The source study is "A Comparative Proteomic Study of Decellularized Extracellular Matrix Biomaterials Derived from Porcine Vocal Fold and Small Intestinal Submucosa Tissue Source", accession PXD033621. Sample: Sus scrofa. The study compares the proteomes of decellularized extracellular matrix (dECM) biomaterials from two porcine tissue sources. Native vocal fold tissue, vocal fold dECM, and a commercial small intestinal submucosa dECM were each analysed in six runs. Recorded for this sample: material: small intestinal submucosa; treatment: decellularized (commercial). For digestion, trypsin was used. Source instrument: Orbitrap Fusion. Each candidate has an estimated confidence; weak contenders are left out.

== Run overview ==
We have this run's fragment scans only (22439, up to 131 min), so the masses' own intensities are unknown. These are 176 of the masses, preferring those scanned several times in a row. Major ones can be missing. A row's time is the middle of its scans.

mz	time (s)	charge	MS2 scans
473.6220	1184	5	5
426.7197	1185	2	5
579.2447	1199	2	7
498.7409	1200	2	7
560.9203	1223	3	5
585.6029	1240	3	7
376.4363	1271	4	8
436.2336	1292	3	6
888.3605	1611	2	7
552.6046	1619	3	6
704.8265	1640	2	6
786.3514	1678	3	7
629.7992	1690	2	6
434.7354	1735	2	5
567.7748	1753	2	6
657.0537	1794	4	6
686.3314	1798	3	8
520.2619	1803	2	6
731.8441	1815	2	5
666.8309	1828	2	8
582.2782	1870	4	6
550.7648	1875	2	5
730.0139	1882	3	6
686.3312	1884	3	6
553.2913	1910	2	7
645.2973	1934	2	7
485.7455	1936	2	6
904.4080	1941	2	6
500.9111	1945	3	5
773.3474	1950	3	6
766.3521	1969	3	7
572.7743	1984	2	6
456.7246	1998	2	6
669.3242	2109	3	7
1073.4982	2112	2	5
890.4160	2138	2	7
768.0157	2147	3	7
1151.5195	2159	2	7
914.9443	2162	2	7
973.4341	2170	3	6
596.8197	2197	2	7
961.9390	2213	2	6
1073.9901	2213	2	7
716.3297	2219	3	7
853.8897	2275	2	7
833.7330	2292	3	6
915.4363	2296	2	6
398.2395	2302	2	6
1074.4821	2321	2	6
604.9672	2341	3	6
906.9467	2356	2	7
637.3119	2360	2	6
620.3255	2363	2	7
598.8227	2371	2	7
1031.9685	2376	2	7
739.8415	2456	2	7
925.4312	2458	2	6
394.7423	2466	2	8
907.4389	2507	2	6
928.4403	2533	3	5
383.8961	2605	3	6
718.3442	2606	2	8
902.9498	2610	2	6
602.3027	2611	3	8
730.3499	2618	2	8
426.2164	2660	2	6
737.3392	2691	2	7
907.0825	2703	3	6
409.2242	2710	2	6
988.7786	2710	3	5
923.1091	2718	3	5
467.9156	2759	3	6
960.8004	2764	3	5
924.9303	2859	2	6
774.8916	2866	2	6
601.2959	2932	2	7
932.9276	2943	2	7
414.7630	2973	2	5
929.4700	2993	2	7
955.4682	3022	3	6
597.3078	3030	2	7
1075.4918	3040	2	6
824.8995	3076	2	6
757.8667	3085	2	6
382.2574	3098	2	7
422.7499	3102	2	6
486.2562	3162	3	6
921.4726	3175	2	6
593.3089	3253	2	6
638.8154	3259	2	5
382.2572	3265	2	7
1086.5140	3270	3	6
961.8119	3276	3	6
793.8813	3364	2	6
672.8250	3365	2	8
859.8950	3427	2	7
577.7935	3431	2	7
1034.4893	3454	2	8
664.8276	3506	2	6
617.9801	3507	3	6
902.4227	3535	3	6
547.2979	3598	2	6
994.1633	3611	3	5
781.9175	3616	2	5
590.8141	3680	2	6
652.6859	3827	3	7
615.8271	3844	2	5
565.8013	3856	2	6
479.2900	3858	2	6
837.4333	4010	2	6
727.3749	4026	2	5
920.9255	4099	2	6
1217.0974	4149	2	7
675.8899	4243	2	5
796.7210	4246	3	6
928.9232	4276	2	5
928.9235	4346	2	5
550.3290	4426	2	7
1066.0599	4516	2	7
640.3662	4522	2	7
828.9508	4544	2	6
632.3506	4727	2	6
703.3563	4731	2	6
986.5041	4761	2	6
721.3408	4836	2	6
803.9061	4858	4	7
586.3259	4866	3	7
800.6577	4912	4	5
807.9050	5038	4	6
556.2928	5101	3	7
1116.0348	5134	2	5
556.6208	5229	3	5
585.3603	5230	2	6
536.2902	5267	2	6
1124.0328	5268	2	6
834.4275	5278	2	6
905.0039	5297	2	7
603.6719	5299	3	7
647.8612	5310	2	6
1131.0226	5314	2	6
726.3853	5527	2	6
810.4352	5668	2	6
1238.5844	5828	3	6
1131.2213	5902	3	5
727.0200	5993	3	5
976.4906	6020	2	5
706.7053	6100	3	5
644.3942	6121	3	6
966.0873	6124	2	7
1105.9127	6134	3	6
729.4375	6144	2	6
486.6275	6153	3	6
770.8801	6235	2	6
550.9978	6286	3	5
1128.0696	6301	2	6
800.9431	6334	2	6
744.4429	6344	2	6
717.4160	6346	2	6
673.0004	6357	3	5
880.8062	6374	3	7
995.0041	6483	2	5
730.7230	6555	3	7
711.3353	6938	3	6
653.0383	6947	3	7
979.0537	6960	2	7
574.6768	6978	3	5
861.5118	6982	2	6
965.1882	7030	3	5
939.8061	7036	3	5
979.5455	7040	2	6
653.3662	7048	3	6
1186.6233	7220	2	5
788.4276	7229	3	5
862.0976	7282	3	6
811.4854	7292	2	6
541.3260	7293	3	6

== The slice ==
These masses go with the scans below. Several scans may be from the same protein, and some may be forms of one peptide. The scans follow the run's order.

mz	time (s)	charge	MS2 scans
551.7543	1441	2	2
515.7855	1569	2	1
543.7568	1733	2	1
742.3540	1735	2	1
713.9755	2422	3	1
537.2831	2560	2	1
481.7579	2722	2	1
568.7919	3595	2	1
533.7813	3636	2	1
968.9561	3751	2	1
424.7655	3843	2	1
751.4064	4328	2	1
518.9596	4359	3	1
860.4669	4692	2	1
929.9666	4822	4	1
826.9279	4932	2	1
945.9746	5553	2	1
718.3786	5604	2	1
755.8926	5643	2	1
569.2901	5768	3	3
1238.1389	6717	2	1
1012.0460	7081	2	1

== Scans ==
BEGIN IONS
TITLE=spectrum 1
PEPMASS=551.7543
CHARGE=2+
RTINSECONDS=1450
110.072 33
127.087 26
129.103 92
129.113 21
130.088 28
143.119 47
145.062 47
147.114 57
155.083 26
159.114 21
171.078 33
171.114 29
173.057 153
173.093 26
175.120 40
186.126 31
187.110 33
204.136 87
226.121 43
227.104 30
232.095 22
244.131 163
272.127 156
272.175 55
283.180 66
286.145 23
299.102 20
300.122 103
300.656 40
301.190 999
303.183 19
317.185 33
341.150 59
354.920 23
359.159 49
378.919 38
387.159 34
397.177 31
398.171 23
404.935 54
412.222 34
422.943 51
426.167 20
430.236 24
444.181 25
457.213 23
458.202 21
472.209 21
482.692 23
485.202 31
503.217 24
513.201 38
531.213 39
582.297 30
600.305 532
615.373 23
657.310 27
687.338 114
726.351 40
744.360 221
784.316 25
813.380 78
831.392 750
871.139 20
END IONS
Peak identities: 127.087 is internal PG-CO, 129.103 is y1-H2O, 130.088 is y1-NH3, 145.062 is a2, 147.114 is y1, 155.083 is internal PG, 171.078 is internal P[+15.9949]G, 173.057 is b2, 186.126 is y2-H2O, 187.110 is y2-NH3, 204.136 is y2, 227.104 is internal EP, 232.095 is internal SGS, 244.131 is a3, 272.127 is b3, 283.180 is y3-H2O, 300.122 is internal P[+15.9949]GE, 300.656 is y6^2, 301.190 is y3, 341.150 is b4-H2O, 359.159 is b4, 397.177 is internal P[+15.9949]GEP, 398.171 is b5-H2O, 412.222 is y4-H2O, 430.236 is y4, 485.202 is b6-H2O, 503.217 is b6, 582.297 is y6-H2O, 600.305 is y6, 687.338 is y7, 726.351 is y8-H2O, 744.360 is y8, 784.316 is b9-H2O, 813.380 is y9-H2O, 831.392 is y9
Plausible peptides:
  DGVSGSP[+15.9949]GEPGK, 75%
From: Collagen alpha-3(VI) chain (COL6A3, A0A8D0XST9), if the peptide is right

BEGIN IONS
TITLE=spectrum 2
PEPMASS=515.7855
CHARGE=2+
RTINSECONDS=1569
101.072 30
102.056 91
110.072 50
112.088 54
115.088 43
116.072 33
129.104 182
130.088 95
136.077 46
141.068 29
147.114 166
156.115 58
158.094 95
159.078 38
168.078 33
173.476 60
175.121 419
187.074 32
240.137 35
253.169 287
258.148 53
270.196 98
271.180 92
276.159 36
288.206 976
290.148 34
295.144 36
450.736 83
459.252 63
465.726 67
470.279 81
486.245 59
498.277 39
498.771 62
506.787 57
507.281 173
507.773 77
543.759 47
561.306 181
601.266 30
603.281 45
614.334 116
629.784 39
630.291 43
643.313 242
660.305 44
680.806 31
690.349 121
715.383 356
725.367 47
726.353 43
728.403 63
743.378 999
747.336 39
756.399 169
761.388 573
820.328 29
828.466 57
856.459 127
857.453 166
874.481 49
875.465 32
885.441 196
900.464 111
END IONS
Peak identities: 102.056 is imm E, 112.088 is imm R-NH3, 158.094 is y1-NH3, 159.078 is internal EG-CO, 175.121 is y1, 187.074 is internal EG, 253.169 is b2-NH3, 270.196 is b2, 271.180 is y2-NH3, 288.206 is y2, 450.736 is y8-NH3^2, 459.252 is y8^2, 470.279 is b4, 506.787 is prec-H2O^2, 507.281 is prec-NH3^2, 561.306 is y5, 614.334 is b6, 690.349 is y6, 715.383 is a7, 725.367 is b7-H2O, 726.353 is b7-NH3, 743.378 is b7, 761.388 is y7, 828.466 is a8, 856.459 is b8, 900.464 is y8-NH3
Plausible peptides:
  LRAEGSEIR, 99%
From: Protein disulfide-isomerase (P4HB, A0A8D1DZH8)

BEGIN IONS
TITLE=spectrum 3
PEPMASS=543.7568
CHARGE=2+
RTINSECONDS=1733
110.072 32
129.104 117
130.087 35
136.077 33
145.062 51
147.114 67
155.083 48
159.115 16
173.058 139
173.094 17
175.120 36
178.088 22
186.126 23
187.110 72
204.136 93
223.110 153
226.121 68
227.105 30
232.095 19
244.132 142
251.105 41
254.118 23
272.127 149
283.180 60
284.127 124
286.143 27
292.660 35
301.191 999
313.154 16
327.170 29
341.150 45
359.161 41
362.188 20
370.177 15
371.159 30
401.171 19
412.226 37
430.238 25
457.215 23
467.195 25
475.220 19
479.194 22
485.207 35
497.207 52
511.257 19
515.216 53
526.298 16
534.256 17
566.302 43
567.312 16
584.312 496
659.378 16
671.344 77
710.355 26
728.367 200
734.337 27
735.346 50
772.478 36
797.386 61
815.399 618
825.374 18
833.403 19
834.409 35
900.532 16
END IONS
Peak identities: 129.104 is y1-H2O, 130.087 is y1-NH3, 145.062 is a2, 147.114 is y1, 155.083 is internal PG, 173.058 is b2, 186.126 is y2-H2O, 187.110 is y2-NH3, 204.136 is y2, 227.105 is internal EP, 232.095 is internal SGS, 244.132 is a3, 254.118 is b3-H2O, 272.127 is b3, 283.180 is y3-H2O, 284.127 is internal PGE, 292.660 is y6^2, 301.191 is y3, 327.170 is y7-H2O^2, 341.150 is b4-H2O, 359.161 is b4, 371.159 is internal SPGE, 412.226 is y4-H2O, 430.238 is y4, 485.207 is b6-H2O, 566.302 is y6-H2O, 584.312 is y6, 671.344 is y7, 710.355 is y8-H2O, 728.367 is y8, 797.386 is y9-H2O, 815.399 is y9
Plausible peptides:
  DGVSGSPGEPGK, 99%
From: Collagen alpha-3(VI) chain (COL6A3, A0A8D0XST9)

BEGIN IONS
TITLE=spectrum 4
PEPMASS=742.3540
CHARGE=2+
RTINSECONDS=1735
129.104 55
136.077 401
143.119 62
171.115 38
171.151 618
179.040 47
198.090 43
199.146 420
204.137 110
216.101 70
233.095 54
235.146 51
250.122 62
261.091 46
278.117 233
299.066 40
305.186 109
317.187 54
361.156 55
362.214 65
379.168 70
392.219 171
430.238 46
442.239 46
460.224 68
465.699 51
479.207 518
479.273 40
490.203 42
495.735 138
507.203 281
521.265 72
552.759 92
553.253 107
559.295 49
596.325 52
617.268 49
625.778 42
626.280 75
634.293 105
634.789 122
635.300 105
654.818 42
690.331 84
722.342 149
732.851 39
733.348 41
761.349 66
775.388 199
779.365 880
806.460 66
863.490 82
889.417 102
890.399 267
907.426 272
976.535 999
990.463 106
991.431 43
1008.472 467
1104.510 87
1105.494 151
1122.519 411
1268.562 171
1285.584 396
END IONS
Peak identities: 129.104 is y1-H2O, 136.077 is imm Y, 171.151 is a2, 198.090 is internal NT-H2O, 199.146 is b2, 204.137 is y2, 216.101 is internal NT, 250.122 is internal YN-CO, 278.117 is internal YN, 305.186 is y3, 361.156 is internal YNT-H2O, 362.214 is b3, 379.168 is internal YNT, 392.219 is y4, 495.735 is y10-H2O^2, 521.265 is y5, 552.759 is y11-H2O^2, 553.253 is y11-NH3^2, 559.295 is b5-H2O, 634.293 is y12-H2O^2, 634.789 is y12-NH3^2, 635.300 is y6, 722.342 is y7, 761.349 is y8-H2O, 779.365 is y8, 889.417 is y9-H2O, 890.399 is y9-NH3, 907.426 is y9, 990.463 is y10-H2O, 1008.472 is y10, 1104.510 is y11-H2O, 1105.494 is y11-NH3, 1122.519 is y11, 1268.562 is y12-NH3, 1285.584 is y12
Plausible peptides:
  VVYNTQGSNESTGK, 99%
From: small monomeric GTPase (A0A8D1XXP8)

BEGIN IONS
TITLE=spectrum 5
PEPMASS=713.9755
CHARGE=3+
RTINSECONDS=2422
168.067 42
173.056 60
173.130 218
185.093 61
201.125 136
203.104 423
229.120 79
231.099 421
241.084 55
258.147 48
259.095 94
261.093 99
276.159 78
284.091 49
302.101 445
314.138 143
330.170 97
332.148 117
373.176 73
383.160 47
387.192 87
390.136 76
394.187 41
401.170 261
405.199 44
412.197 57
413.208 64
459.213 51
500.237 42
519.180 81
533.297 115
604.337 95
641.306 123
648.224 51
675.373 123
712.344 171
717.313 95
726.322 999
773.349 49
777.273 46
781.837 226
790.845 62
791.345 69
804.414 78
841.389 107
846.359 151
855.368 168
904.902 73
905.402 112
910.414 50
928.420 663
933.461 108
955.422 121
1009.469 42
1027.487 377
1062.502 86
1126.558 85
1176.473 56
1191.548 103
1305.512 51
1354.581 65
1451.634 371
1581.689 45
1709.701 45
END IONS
Peak identities: 173.130 is internal TV-CO, 201.125 is internal TV, 203.104 is y3^2, 229.120 is internal VE, 231.099 is b2, 241.084 is internal EE-H2O, 258.147 is y2-H2O, 259.095 is internal EE, 261.093 is internal PM[+31.9898], 276.159 is y2, 314.138 is b3-H2O, 330.170 is internal ETV, 332.148 is b3, 387.192 is y3-H2O, 390.136 is internal EPM[+31.9898], 401.170 is internal EEAA, 405.199 is y3, 413.208 is b4-H2O, 459.213 is internal ETVE, 519.180 is internal EEPM[+31.9898], 533.297 is y4, 604.337 is y5, 648.224 is internal PM[+31.9898]EEE, 675.373 is y6, 717.313 is y12-H2O^2, 726.322 is y12^2, 781.837 is y13-H2O^2, 790.845 is y13^2, 791.345 is y13^2 isotope, 804.414 is y7, 846.359 is y14-H2O^2, 855.368 is y14^2, 904.902 is y15^2, 905.402 is y15^2 isotope, 933.461 is y8, 955.422 is y16^2, 1062.502 is y9, 1191.548 is y10, 1354.581 is y11, 1451.634 is y12
Plausible peptides:
  TETVEEPM[+31.9898]EEEEAAKEEK, 90%
From: Endoplasmin (HSP90B1, Q29092)

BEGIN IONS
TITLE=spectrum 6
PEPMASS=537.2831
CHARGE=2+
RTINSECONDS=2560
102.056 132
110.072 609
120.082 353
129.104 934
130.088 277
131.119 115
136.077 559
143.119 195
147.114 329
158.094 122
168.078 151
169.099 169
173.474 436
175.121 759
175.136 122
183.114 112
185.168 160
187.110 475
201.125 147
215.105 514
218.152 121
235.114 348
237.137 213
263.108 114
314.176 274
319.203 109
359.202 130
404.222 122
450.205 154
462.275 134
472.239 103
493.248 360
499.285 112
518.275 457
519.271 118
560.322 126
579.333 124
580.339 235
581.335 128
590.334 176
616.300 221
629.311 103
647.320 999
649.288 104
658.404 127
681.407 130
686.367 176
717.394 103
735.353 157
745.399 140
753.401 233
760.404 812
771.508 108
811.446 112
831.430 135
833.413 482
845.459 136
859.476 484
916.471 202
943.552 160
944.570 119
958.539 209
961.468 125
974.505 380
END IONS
Peak identities: 102.056 is imm E, 158.094 is y1-NH3, 175.121 is y1, 187.110 is a2, 215.105 is b2, 314.176 is b3, 518.275 is y4, 629.311 is y5-H2O, 647.320 is y5, 760.404 is y6, 859.476 is y7, 974.505 is y8
Plausible peptides:
  VDVLENQTR, 99%
From: a variant or close relative of Glutathione S-transferase (A0A4X1TDH8)

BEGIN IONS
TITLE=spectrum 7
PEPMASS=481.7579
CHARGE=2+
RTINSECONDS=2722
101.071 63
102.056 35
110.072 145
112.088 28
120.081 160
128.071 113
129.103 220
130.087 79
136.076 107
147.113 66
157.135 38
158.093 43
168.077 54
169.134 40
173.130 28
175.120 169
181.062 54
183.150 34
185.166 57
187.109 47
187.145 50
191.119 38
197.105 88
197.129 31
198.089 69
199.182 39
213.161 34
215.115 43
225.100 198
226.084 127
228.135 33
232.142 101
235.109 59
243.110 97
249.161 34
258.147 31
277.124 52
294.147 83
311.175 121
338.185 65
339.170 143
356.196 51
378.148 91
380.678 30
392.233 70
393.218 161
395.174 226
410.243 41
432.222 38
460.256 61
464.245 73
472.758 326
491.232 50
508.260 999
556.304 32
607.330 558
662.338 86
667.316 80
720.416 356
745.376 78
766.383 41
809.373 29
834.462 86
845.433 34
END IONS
Peak identities: 101.071 is a1, 112.088 is imm R-NH3, 158.093 is y1-NH3, 175.120 is y1, 185.166 is internal LV-CO, 213.161 is internal LV, 215.115 is a2, 225.100 is b2-H2O, 226.084 is b2-NH3, 228.135 is internal NL, 232.142 is y2, 243.110 is b2, 277.124 is internal IM[+31.9898], 338.185 is b3-H2O, 339.170 is b3-NH3, 356.196 is b3, 378.148 is y3-NH3, 395.174 is y3, 472.758 is prec-H2O^2, 491.232 is y4-NH3, 508.260 is y4, 607.330 is y5, 720.416 is y6, 834.462 is y7
Plausible peptides:
  QNLVIM[+31.9898]GR, 90%
From: Dihydrofolate reductase (DHFR, P00377)

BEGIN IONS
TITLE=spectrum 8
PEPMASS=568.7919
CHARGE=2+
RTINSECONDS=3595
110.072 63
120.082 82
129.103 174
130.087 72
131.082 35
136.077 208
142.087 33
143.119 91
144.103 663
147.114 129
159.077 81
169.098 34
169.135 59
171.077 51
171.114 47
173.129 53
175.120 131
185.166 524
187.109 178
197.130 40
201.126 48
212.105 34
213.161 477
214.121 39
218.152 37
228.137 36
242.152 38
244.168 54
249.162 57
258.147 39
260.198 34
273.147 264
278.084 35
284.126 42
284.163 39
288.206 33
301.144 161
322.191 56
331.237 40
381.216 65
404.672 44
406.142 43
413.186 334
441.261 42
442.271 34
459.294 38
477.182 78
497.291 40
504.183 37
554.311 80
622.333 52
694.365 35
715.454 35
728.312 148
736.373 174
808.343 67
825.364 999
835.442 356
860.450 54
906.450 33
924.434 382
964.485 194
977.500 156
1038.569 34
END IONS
Peak identities: 120.082 is imm F, 169.135 is internal VP-CO, 175.120 is y1, 185.166 is a2, 197.130 is internal VP, 212.105 is internal PN, 213.161 is b2, 278.084 is internal NM[+31.9898], 322.191 is y2, 404.672 is y6-NH3^2, 413.186 is y6^2, 504.183 is internal PNM[+31.9898]E, 728.312 is y5, 808.343 is y6-NH3, 825.364 is y6, 924.434 is y7
Plausible peptides:
  VIVPNM[+31.9898]EFR, 90%
From: Exportin-2 (A0A8D0JV84)

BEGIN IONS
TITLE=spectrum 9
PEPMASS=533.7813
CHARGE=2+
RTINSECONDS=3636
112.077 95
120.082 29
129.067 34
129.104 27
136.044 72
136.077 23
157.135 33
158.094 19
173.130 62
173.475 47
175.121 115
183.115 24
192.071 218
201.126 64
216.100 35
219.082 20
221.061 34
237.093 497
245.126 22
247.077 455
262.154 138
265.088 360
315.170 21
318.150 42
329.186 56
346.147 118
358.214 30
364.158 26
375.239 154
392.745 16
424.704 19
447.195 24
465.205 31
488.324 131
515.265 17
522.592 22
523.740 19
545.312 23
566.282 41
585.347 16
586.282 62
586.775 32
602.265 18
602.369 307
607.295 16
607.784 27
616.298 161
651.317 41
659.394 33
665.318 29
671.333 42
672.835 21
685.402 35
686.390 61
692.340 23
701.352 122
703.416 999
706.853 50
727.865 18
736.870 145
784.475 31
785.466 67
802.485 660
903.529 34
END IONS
Peak identities: 136.044 is a1, 158.094 is y1-NH3, 173.130 is internal TV-CO, 175.121 is y1, 183.115 is internal TV-H2O, 201.126 is internal TV, 216.100 is internal TN, 237.093 is a2, 245.126 is y2-NH3, 247.077 is b2-H2O, 262.154 is y2, 265.088 is b2, 315.170 is internal VTN, 329.186 is internal TNL, 346.147 is b3-H2O, 358.214 is y3-NH3, 364.158 is b3, 375.239 is y3, 392.745 is y7-H2O^2, 447.195 is b4-H2O, 465.205 is b4, 488.324 is y4, 585.347 is y5-NH3, 602.369 is y5, 685.402 is y6-H2O, 686.390 is y6-NH3, 692.340 is b6, 703.416 is y6, 784.475 is y7-H2O, 785.466 is y7-NH3, 802.485 is y7, 903.529 is y8
Plausible peptides:
  M[+31.9898]TVTNLLSR, 90%
From: Leiomodin-1 (A0A8D0QU34)

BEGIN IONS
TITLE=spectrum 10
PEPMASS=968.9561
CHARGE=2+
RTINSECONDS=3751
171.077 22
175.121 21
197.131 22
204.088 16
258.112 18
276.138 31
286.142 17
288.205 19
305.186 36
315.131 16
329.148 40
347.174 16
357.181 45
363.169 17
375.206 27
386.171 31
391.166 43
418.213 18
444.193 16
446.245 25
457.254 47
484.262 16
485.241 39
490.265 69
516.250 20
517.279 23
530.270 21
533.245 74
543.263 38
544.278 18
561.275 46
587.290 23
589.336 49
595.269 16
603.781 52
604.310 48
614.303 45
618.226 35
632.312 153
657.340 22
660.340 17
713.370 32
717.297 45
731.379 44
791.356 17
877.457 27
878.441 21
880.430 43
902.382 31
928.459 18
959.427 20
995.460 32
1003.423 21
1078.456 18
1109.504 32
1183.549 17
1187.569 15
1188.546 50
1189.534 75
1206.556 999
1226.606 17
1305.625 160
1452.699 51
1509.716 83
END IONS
Peak identities: 197.131 is internal VP, 276.138 is internal AGF, 286.142 is internal AVD, 305.186 is y3, 357.181 is b4, 375.206 is internal AGFV, 391.166 is internal M[+31.9898]QV, 485.241 is b6, 490.265 is y5, 589.336 is y6, 595.269 is y11-NH3^2, 603.781 is y11^2, 614.303 is b7-H2O, 618.226 is internal PNDM[+31.9898]Q, 632.312 is b7, 713.370 is b8-H2O, 717.297 is internal PNDM[+31.9898]QV, 731.379 is b8, 880.430 is y8, 995.460 is y9, 1109.504 is y10, 1188.546 is y11-H2O, 1189.534 is y11-NH3, 1206.556 is y11, 1305.625 is y12, 1452.699 is y13, 1509.716 is y14
Plausible peptides:
  AAVDAGFVPNDM[+31.9898]QVGQTGK, 90%
From: Electron transfer flavoprotein subunit alpha (ETFA, A0A8D1YEU9)

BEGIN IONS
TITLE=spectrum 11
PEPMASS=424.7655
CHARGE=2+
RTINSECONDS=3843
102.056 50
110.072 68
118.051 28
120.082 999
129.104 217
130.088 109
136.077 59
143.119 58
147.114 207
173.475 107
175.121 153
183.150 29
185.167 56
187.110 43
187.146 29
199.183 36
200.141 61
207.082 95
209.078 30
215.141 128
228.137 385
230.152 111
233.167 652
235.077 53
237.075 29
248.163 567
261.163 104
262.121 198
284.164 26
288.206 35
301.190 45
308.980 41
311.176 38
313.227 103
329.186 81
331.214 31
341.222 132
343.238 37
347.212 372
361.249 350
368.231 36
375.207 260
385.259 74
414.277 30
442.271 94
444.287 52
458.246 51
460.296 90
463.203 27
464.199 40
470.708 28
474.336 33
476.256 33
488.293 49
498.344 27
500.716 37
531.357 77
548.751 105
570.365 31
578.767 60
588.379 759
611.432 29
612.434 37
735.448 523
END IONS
Peak identities: 120.082 is imm F, 129.104 is y1-H2O, 130.088 is y1-NH3, 147.114 is y1, 187.146 is internal IT-CO, 215.141 is internal IT, 228.137 is internal GGI, 230.152 is y2-H2O, 233.167 is a2, 248.163 is y2, 261.163 is b2, 262.121 is internal FGG, 341.222 is internal GGII, 343.238 is y3-H2O, 347.212 is a4, 361.249 is y3, 368.231 is y7^2, 375.207 is b4, 460.296 is a5, 474.336 is y4, 488.293 is b5, 531.357 is y5, 570.365 is y6-H2O, 588.379 is y6, 735.448 is y7
Plausible peptides:
  IFGGIITK, 99%
From: Complement C1s subcomponent (Q69DK8)

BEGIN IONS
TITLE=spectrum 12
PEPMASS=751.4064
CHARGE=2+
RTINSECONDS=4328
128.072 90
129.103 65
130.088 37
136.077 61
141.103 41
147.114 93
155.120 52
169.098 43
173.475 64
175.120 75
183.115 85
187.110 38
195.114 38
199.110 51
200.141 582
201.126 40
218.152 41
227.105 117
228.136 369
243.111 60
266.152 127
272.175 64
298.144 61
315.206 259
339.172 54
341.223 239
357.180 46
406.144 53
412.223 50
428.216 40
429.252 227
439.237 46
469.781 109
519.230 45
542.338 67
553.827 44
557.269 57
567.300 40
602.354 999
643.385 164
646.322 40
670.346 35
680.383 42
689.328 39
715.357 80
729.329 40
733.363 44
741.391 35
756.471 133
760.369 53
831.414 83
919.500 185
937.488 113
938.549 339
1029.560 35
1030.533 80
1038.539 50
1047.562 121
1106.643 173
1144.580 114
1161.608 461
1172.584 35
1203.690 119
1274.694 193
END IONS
Peak identities: 129.103 is y1-H2O, 130.088 is y1-NH3, 141.103 is internal PA-CO, 147.114 is y1, 169.098 is internal PA, 200.141 is a2, 201.126 is y2-NH3, 218.152 is y2, 228.136 is b2, 243.111 is internal NQ, 315.206 is y3, 341.223 is b3, 406.144 is internal NQM[+31.9898], 412.223 is y4-NH3, 429.252 is y4, 519.230 is internal INQM[+31.9898], 542.338 is y5, 643.385 is y6, 729.329 is b6-NH3, 756.471 is y7, 919.500 is y8, 1029.560 is y9-H2O, 1030.533 is y9-NH3, 1047.562 is y9, 1144.580 is y10-NH3, 1161.608 is y10, 1274.694 is y11
Plausible peptides:
  NLINQM[+31.9898]LTINPAK, 90%
From: calcium/calmodulin-dependent protein kinase (A0A4X1T007)

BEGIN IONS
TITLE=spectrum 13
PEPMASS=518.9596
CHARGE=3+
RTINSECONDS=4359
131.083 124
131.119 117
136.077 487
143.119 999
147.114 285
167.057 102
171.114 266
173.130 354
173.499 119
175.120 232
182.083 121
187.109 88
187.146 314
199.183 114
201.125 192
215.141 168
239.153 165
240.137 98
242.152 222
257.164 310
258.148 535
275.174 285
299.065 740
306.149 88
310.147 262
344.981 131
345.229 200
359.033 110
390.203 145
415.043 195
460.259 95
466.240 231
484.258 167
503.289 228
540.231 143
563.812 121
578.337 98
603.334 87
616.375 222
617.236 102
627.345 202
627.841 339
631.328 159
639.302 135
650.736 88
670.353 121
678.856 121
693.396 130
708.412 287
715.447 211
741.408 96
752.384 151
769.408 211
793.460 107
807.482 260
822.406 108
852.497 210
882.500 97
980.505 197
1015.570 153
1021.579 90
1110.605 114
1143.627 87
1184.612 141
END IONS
Peak identities: 136.077 is imm Y, 143.119 is a2, 147.114 is y1, 171.114 is b2, 257.164 is y2-H2O, 258.148 is y2-NH3, 275.174 is y2, 390.203 is y3, 503.289 is y4, 563.812 is y9-NH3^2, 616.375 is y5, 627.345 is y10-H2O^2, 627.841 is y10-NH3^2, 715.447 is y6, 852.497 is y7, 1015.570 is y8, 1143.627 is y9
Plausible peptides:
  GLLQQYHVILDQK, 99%
From: Beta-glucuronidase (GUSB, Q4FAT7)

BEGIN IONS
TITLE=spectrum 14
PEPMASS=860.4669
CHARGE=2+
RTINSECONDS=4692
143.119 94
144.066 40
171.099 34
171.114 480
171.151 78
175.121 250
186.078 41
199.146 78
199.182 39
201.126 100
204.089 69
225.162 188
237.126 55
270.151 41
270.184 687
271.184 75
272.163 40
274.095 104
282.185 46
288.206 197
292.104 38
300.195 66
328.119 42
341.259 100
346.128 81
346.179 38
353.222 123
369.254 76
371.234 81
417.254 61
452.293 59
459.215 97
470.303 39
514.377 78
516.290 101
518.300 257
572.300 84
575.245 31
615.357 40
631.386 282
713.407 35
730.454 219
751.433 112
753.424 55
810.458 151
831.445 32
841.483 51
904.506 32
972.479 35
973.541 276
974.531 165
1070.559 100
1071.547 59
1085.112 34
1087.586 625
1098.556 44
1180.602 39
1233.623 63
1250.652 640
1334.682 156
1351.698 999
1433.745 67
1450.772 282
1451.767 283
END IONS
Peak identities: 143.119 is a2, 171.114 is b2, 171.151 is internal VV-CO, 175.121 is y1, 199.146 is internal VV, 201.126 is internal VT, 270.184 is b3, 282.185 is internal VVT-H2O, 288.206 is y2, 300.195 is internal VVT, 341.259 is a4, 369.254 is b4, 371.234 is internal AVVT, 417.254 is y3, 452.293 is b5-H2O, 470.303 is b5, 518.300 is y4, 615.357 is b6-H2O, 631.386 is y5, 730.454 is y6, 841.483 is y7-H2O, 973.541 is y8, 1070.559 is y9-NH3, 1087.586 is y9, 1233.623 is y10-NH3, 1250.652 is y10, 1334.682 is y11-NH3, 1351.698 is y11, 1433.745 is y12-NH3, 1450.772 is y12, 1451.767 is y12 isotope
Plausible peptides:
  VAVVTYNNEVITEIR, 99%
From: Collagen alpha-3(VI) chain (COL6A3, A0A8D0XST9)

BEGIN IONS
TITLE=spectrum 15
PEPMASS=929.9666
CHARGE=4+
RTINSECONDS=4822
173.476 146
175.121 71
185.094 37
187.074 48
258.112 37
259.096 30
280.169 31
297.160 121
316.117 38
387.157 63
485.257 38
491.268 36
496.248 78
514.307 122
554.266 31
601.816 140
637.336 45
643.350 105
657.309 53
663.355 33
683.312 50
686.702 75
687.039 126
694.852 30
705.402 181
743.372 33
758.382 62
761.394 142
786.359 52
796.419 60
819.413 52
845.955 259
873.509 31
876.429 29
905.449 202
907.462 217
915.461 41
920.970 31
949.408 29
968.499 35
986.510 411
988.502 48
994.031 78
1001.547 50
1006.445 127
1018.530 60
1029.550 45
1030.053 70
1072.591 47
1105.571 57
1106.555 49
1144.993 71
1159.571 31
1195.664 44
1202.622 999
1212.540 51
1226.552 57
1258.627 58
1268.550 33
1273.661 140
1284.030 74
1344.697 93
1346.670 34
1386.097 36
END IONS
Peak identities: 175.121 is y1, 185.094 is internal PS, 187.074 is internal AD, 258.112 is internal AGE, 259.096 is internal EE, 297.160 is internal PAQ, 316.117 is internal GEE, 387.157 is internal AGEE, 491.268 is internal PPAPGA, 496.248 is b5, 514.307 is y4, 554.266 is internal PAQAGE, 601.816 is y10^2, 637.336 is y11^2, 643.350 is y5, 758.382 is y6, 761.394 is b8, 796.419 is b17^2, 845.955 is b18^2, 905.449 is y7, 968.499 is b11-H2O, 986.510 is b11, 994.031 is b21^2, 1018.530 is y8, 1029.550 is b22^2, 1030.053 is b22^2 isotope, 1105.571 is y9, 1202.622 is y10, 1273.661 is y11, 1344.697 is y12
Plausible peptides:
  TPAPEPPAPGAPPKPADVPAQAGEEAAPSIFDEPLER, 99%
From: Leiomodin-1 (A0A8D0QU34)

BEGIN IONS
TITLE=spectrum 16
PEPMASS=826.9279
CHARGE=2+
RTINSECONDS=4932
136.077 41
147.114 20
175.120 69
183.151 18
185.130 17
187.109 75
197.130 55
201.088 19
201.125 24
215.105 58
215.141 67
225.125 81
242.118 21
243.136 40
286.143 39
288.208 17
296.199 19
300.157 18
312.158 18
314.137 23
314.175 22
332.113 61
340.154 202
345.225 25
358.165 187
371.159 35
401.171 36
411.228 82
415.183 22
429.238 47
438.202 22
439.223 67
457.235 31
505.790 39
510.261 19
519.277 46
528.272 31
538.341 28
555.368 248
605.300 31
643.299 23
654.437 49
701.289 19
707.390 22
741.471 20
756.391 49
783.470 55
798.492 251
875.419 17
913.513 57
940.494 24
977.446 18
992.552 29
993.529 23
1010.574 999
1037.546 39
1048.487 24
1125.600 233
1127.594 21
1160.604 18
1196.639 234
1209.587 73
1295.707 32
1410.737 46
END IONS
Peak identities: 175.120 is y1, 187.109 is internal SV, 197.130 is internal VP, 215.105 is internal DV, 215.141 is a2, 225.125 is b2-H2O, 243.136 is b2, 286.143 is internal DVA, 288.208 is y2, 340.154 is b3-H2O, 345.225 is y3, 358.165 is b3, 401.171 is internal DVAD, 429.238 is a4, 439.223 is b4-H2O, 457.235 is b4, 505.790 is y10^2, 510.261 is b5-H2O, 528.272 is b5, 538.341 is y5-NH3, 555.368 is y5, 643.299 is b6, 654.437 is y6, 741.471 is y7, 798.492 is y8, 913.513 is y9, 1010.574 is y10, 1125.600 is y11, 1196.639 is y12, 1295.707 is y13, 1410.737 is y14
Plausible peptides:
  ELDVADPDGSVPLGLR, 99%
From: Leiomodin-1 (A0A8D0QU34)

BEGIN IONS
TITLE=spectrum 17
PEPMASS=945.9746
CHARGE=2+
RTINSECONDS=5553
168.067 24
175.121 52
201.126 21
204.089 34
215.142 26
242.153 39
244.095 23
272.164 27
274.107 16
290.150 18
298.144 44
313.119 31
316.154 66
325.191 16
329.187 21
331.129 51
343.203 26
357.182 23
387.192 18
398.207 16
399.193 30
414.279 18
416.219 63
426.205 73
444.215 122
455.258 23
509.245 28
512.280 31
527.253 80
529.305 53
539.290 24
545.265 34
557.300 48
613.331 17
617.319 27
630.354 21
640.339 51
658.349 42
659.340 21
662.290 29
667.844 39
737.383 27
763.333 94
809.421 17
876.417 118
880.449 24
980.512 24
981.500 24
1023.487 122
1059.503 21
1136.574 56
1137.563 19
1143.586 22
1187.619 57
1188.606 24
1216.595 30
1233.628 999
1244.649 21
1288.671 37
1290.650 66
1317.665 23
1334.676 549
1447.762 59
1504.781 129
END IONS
Peak identities: 175.121 is y1, 201.126 is b2, 215.142 is internal IT, 242.153 is internal AGI, 244.095 is internal S[+27.9949]Q, 272.164 is internal GIT, 274.107 is internal SDA, 290.150 is y2, 298.144 is b3-H2O, 316.154 is b3, 331.129 is internal SDAG, 343.203 is internal AGIT, 357.182 is internal DAGI, 387.192 is b4, 416.219 is a5, 426.205 is b5-H2O, 444.215 is b5, 529.305 is a6, 539.290 is b6-H2O, 557.300 is b6, 617.319 is y10^2, 630.354 is a7, 640.339 is b7-H2O, 658.349 is b7, 667.844 is y11^2, 763.333 is y6, 876.417 is y7, 1023.487 is y8, 1136.574 is y9, 1216.595 is y10-NH3, 1233.628 is y10, 1334.676 is y11, 1447.762 is y12, 1504.781 is y13
Plausible peptides:
  LSDAGITPLFLTS[+27.9949]QEDR, 85%
From: Collagen alpha-3(VI) chain (COL6A3, A0A8D0XST9)

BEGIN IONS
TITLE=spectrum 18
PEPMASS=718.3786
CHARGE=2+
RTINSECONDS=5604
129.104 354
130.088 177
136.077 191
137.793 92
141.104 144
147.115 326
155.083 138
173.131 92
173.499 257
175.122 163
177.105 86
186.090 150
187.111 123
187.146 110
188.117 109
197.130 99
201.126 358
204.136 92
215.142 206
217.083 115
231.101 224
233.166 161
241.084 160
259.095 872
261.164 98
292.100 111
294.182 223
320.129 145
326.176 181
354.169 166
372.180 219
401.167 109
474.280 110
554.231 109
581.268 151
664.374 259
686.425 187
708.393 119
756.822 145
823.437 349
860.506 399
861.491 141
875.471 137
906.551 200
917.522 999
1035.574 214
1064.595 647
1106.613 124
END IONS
Peak identities: 129.104 is y1-H2O, 130.088 is y1-NH3, 147.115 is y1, 155.083 is internal GP, 197.130 is internal PV, 231.101 is a2, 233.166 is internal IF-CO, 241.084 is b2-H2O, 259.095 is b2, 261.164 is internal IF, 292.100 is internal M[+31.9898]Q, 354.169 is b3-H2O, 372.180 is b3, 664.374 is y5, 860.506 is y7, 917.522 is y8, 1064.595 is y9
Plausible peptides:
  EEIFGPVM[+31.9898]QILK, 85%
From: Aldehyde dehydrogenase, mitochondrial (ALDH2, Q2XQV4)

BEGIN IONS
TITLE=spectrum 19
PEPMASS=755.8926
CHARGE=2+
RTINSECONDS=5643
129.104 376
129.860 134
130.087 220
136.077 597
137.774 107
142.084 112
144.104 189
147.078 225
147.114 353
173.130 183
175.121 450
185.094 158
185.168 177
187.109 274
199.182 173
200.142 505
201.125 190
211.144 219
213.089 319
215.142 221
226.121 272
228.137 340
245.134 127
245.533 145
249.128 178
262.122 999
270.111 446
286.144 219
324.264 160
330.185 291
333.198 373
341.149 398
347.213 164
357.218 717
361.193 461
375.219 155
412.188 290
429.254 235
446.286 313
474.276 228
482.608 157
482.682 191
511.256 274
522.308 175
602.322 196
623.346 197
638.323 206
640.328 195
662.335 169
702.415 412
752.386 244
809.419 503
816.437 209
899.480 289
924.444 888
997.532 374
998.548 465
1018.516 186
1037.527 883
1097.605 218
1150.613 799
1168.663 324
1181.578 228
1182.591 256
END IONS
Peak identities: 129.104 is y1-H2O, 130.087 is y1-NH3, 147.114 is y1, 262.122 is b3, 286.144 is internal LDG, 333.198 is a4, 357.218 is y3-H2O, 361.193 is b4, 474.276 is b5, 623.346 is y5, 752.386 is y6, 809.419 is y7, 924.444 is y8, 1037.527 is y9, 1150.613 is y10
Plausible peptides:
  GGFVLLDGETFEVK, 99%
From: Methanethiol oxidase (SELENBP1, A0A8D1G709)
Likely interfering peptide: DPGAAVVFINDYVK, 2+, precursor 754.39. Ions: 213.089 is b2, 270.111 is b3, 341.149 is b4, 412.188 is b5, 511.256 is b6, 638.323 is y5

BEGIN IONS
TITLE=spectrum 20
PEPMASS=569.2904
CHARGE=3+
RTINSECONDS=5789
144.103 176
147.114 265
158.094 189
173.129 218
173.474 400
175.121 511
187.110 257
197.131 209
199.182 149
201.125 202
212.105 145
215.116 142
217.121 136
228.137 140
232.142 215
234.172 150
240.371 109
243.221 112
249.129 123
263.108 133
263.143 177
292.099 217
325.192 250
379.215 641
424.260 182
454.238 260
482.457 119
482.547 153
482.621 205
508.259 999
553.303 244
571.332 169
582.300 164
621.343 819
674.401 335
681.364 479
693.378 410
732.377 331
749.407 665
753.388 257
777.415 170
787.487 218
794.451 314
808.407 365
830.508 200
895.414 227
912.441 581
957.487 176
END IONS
Peak identities: -
Plausible peptides: unknown

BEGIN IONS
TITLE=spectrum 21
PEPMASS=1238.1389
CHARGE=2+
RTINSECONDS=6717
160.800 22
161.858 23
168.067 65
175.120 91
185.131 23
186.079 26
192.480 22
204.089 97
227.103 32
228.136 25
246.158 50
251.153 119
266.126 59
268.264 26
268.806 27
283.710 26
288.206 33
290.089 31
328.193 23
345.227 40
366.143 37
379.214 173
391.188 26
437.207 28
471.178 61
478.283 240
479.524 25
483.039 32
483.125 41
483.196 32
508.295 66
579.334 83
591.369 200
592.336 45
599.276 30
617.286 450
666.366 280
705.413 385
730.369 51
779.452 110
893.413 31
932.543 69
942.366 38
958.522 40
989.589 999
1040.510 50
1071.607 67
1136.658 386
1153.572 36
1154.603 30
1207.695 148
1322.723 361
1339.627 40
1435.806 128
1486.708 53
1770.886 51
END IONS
Peak identities: 175.120 is y1, 228.136 is internal QV, 246.158 is y2, 251.153 is b2, 266.126 is internal HQ, 345.227 is y3, 379.214 is b3, 478.283 is b4, 508.295 is y4, 579.334 is y5, 591.369 is b5, 666.366 is y6, 705.413 is b6, 779.452 is y7, 989.589 is y9, 1040.510 is b9, 1136.658 is y10, 1153.572 is b10, 1207.695 is y11, 1322.723 is y12, 1339.627 is b12, 1435.806 is y13, 1486.708 is b13, 1770.886 is y16
Plausible peptides:
  IHQVLNPSC[+47.9847]LDAFPLLSAYVAR, 85%
From: Glutathione S-transferase P (GSTP1, P80031)

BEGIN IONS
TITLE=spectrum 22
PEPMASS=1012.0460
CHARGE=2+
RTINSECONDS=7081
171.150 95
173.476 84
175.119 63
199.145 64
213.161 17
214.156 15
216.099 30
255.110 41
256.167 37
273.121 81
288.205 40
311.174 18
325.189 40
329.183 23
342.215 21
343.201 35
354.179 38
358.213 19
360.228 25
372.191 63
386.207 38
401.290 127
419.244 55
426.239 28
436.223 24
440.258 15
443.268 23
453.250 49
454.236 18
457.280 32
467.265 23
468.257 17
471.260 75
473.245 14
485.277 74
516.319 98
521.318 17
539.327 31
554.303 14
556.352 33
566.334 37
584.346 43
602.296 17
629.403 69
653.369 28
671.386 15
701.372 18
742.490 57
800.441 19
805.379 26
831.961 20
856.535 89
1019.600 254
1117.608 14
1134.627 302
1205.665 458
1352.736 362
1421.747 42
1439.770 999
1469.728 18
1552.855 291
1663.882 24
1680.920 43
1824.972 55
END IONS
Peak identities: 171.150 is a2, 175.119 is y1, 199.145 is b2, 216.099 is internal SQ, 255.110 is internal GSQ-H2O, 256.167 is b3, 273.121 is internal GSQ, 288.205 is y2, 311.174 is internal SQI-H2O, 325.189 is b4-H2O, 329.183 is internal SQI, 343.201 is b4, 372.191 is internal VGSQ, 386.207 is internal GSQI, 401.290 is y3, 443.268 is a5, 453.250 is b5-H2O, 454.236 is b5-NH3, 471.260 is b5, 516.319 is y4, 556.352 is a6, 566.334 is b6-H2O, 584.346 is b6, 629.403 is y5, 653.369 is b7-H2O, 671.386 is b7, 742.490 is y6, 800.441 is b8-H2O, 831.961 is y14-H2O^2, 856.535 is y7, 1019.600 is y8, 1117.608 is y9-NH3, 1134.627 is y9, 1205.665 is y10, 1352.736 is y11, 1421.747 is y12-H2O, 1439.770 is y12, 1552.855 is y13, 1663.882 is y14-NH3, 1680.920 is y14, 1824.972 is y16
Plausible peptides:
  VVGSQISFADYNLLDLLR, 99%
From: Glutathione S-transferase P (GSTP1, P80031)

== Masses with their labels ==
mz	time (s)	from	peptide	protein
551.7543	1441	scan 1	DGVSGSP[+15.9949]GEPGK (uncertain)	COL6A3, if the peptide is right
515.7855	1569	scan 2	LRAEGSEIR	P4HB
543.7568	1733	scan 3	DGVSGSPGEPGK	COL6A3
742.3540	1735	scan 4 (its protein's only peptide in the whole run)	VVYNTQGSNESTGK	small monomeric GTPase (A0A8D1XXP8) (rests on one peptide)
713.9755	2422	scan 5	TETVEEPM[+31.9898]EEEEAAKEEK	HSP90B1
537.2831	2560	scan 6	VDVLENQTR	a variant or close relative of Glutathione S-transferase (A0A4X1TDH8)
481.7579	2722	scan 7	QNLVIM[+31.9898]GR	DHFR
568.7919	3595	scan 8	VIVPNM[+31.9898]EFR	Exportin-2 (A0A8D0JV84)
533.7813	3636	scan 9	M[+31.9898]TVTNLLSR	Leiomodin-1 (A0A8D0QU34)
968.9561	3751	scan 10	AAVDAGFVPNDM[+31.9898]QVGQTGK	ETFA
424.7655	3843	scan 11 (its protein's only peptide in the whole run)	IFGGIITK	Complement C1s subcomponent (Q69DK8) (rests on one peptide)
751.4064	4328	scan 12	NLINQM[+31.9898]LTINPAK	calcium/calmodulin-dependent protein kinase (A0A4X1T007)
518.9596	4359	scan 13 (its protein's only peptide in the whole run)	GLLQQYHVILDQK	GUSB (rests on one peptide)
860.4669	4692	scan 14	VAVVTYNNEVITEIR	COL6A3
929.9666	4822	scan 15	TPAPEPPAPGAPPKPADVPAQAGEEAAPSIFDEPLER	Leiomodin-1 (A0A8D0QU34)
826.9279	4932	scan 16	ELDVADPDGSVPLGLR	Leiomodin-1 (A0A8D0QU34)
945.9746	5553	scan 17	LSDAGITPLFLTS[+27.9949]QEDR	COL6A3
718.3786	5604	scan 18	EEIFGPVM[+31.9898]QILK	ALDH2
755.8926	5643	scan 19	GGFVLLDGETFEVK	SELENBP1
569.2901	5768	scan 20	unassigned	-
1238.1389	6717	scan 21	IHQVLNPSC[+47.9847]LDAFPLLSAYVAR	GSTP1
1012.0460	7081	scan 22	VVGSQISFADYNLLDLLR	GSTP1

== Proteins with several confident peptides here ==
- Scans 3, 14 and 17: 3 peptides of Collagen alpha-3(VI) chain (COL6A3, A0A8D0XST9). These scans cover residues 2184-2195, 2444-2458 and 2532-2548 of its 3191 residues. Scan 1 may belong here too.
- Scans 9, 15 and 16: 3 peptides of Leiomodin-1 (A0A8D0QU34). These scans cover residues 35-50, 285-321 and 458-466 of its 655 residues.
- Scans 21 and 22: 2 peptides of Glutathione S-transferase P (GSTP1, P80031). These scans cover residues 141-180 of its 207 residues.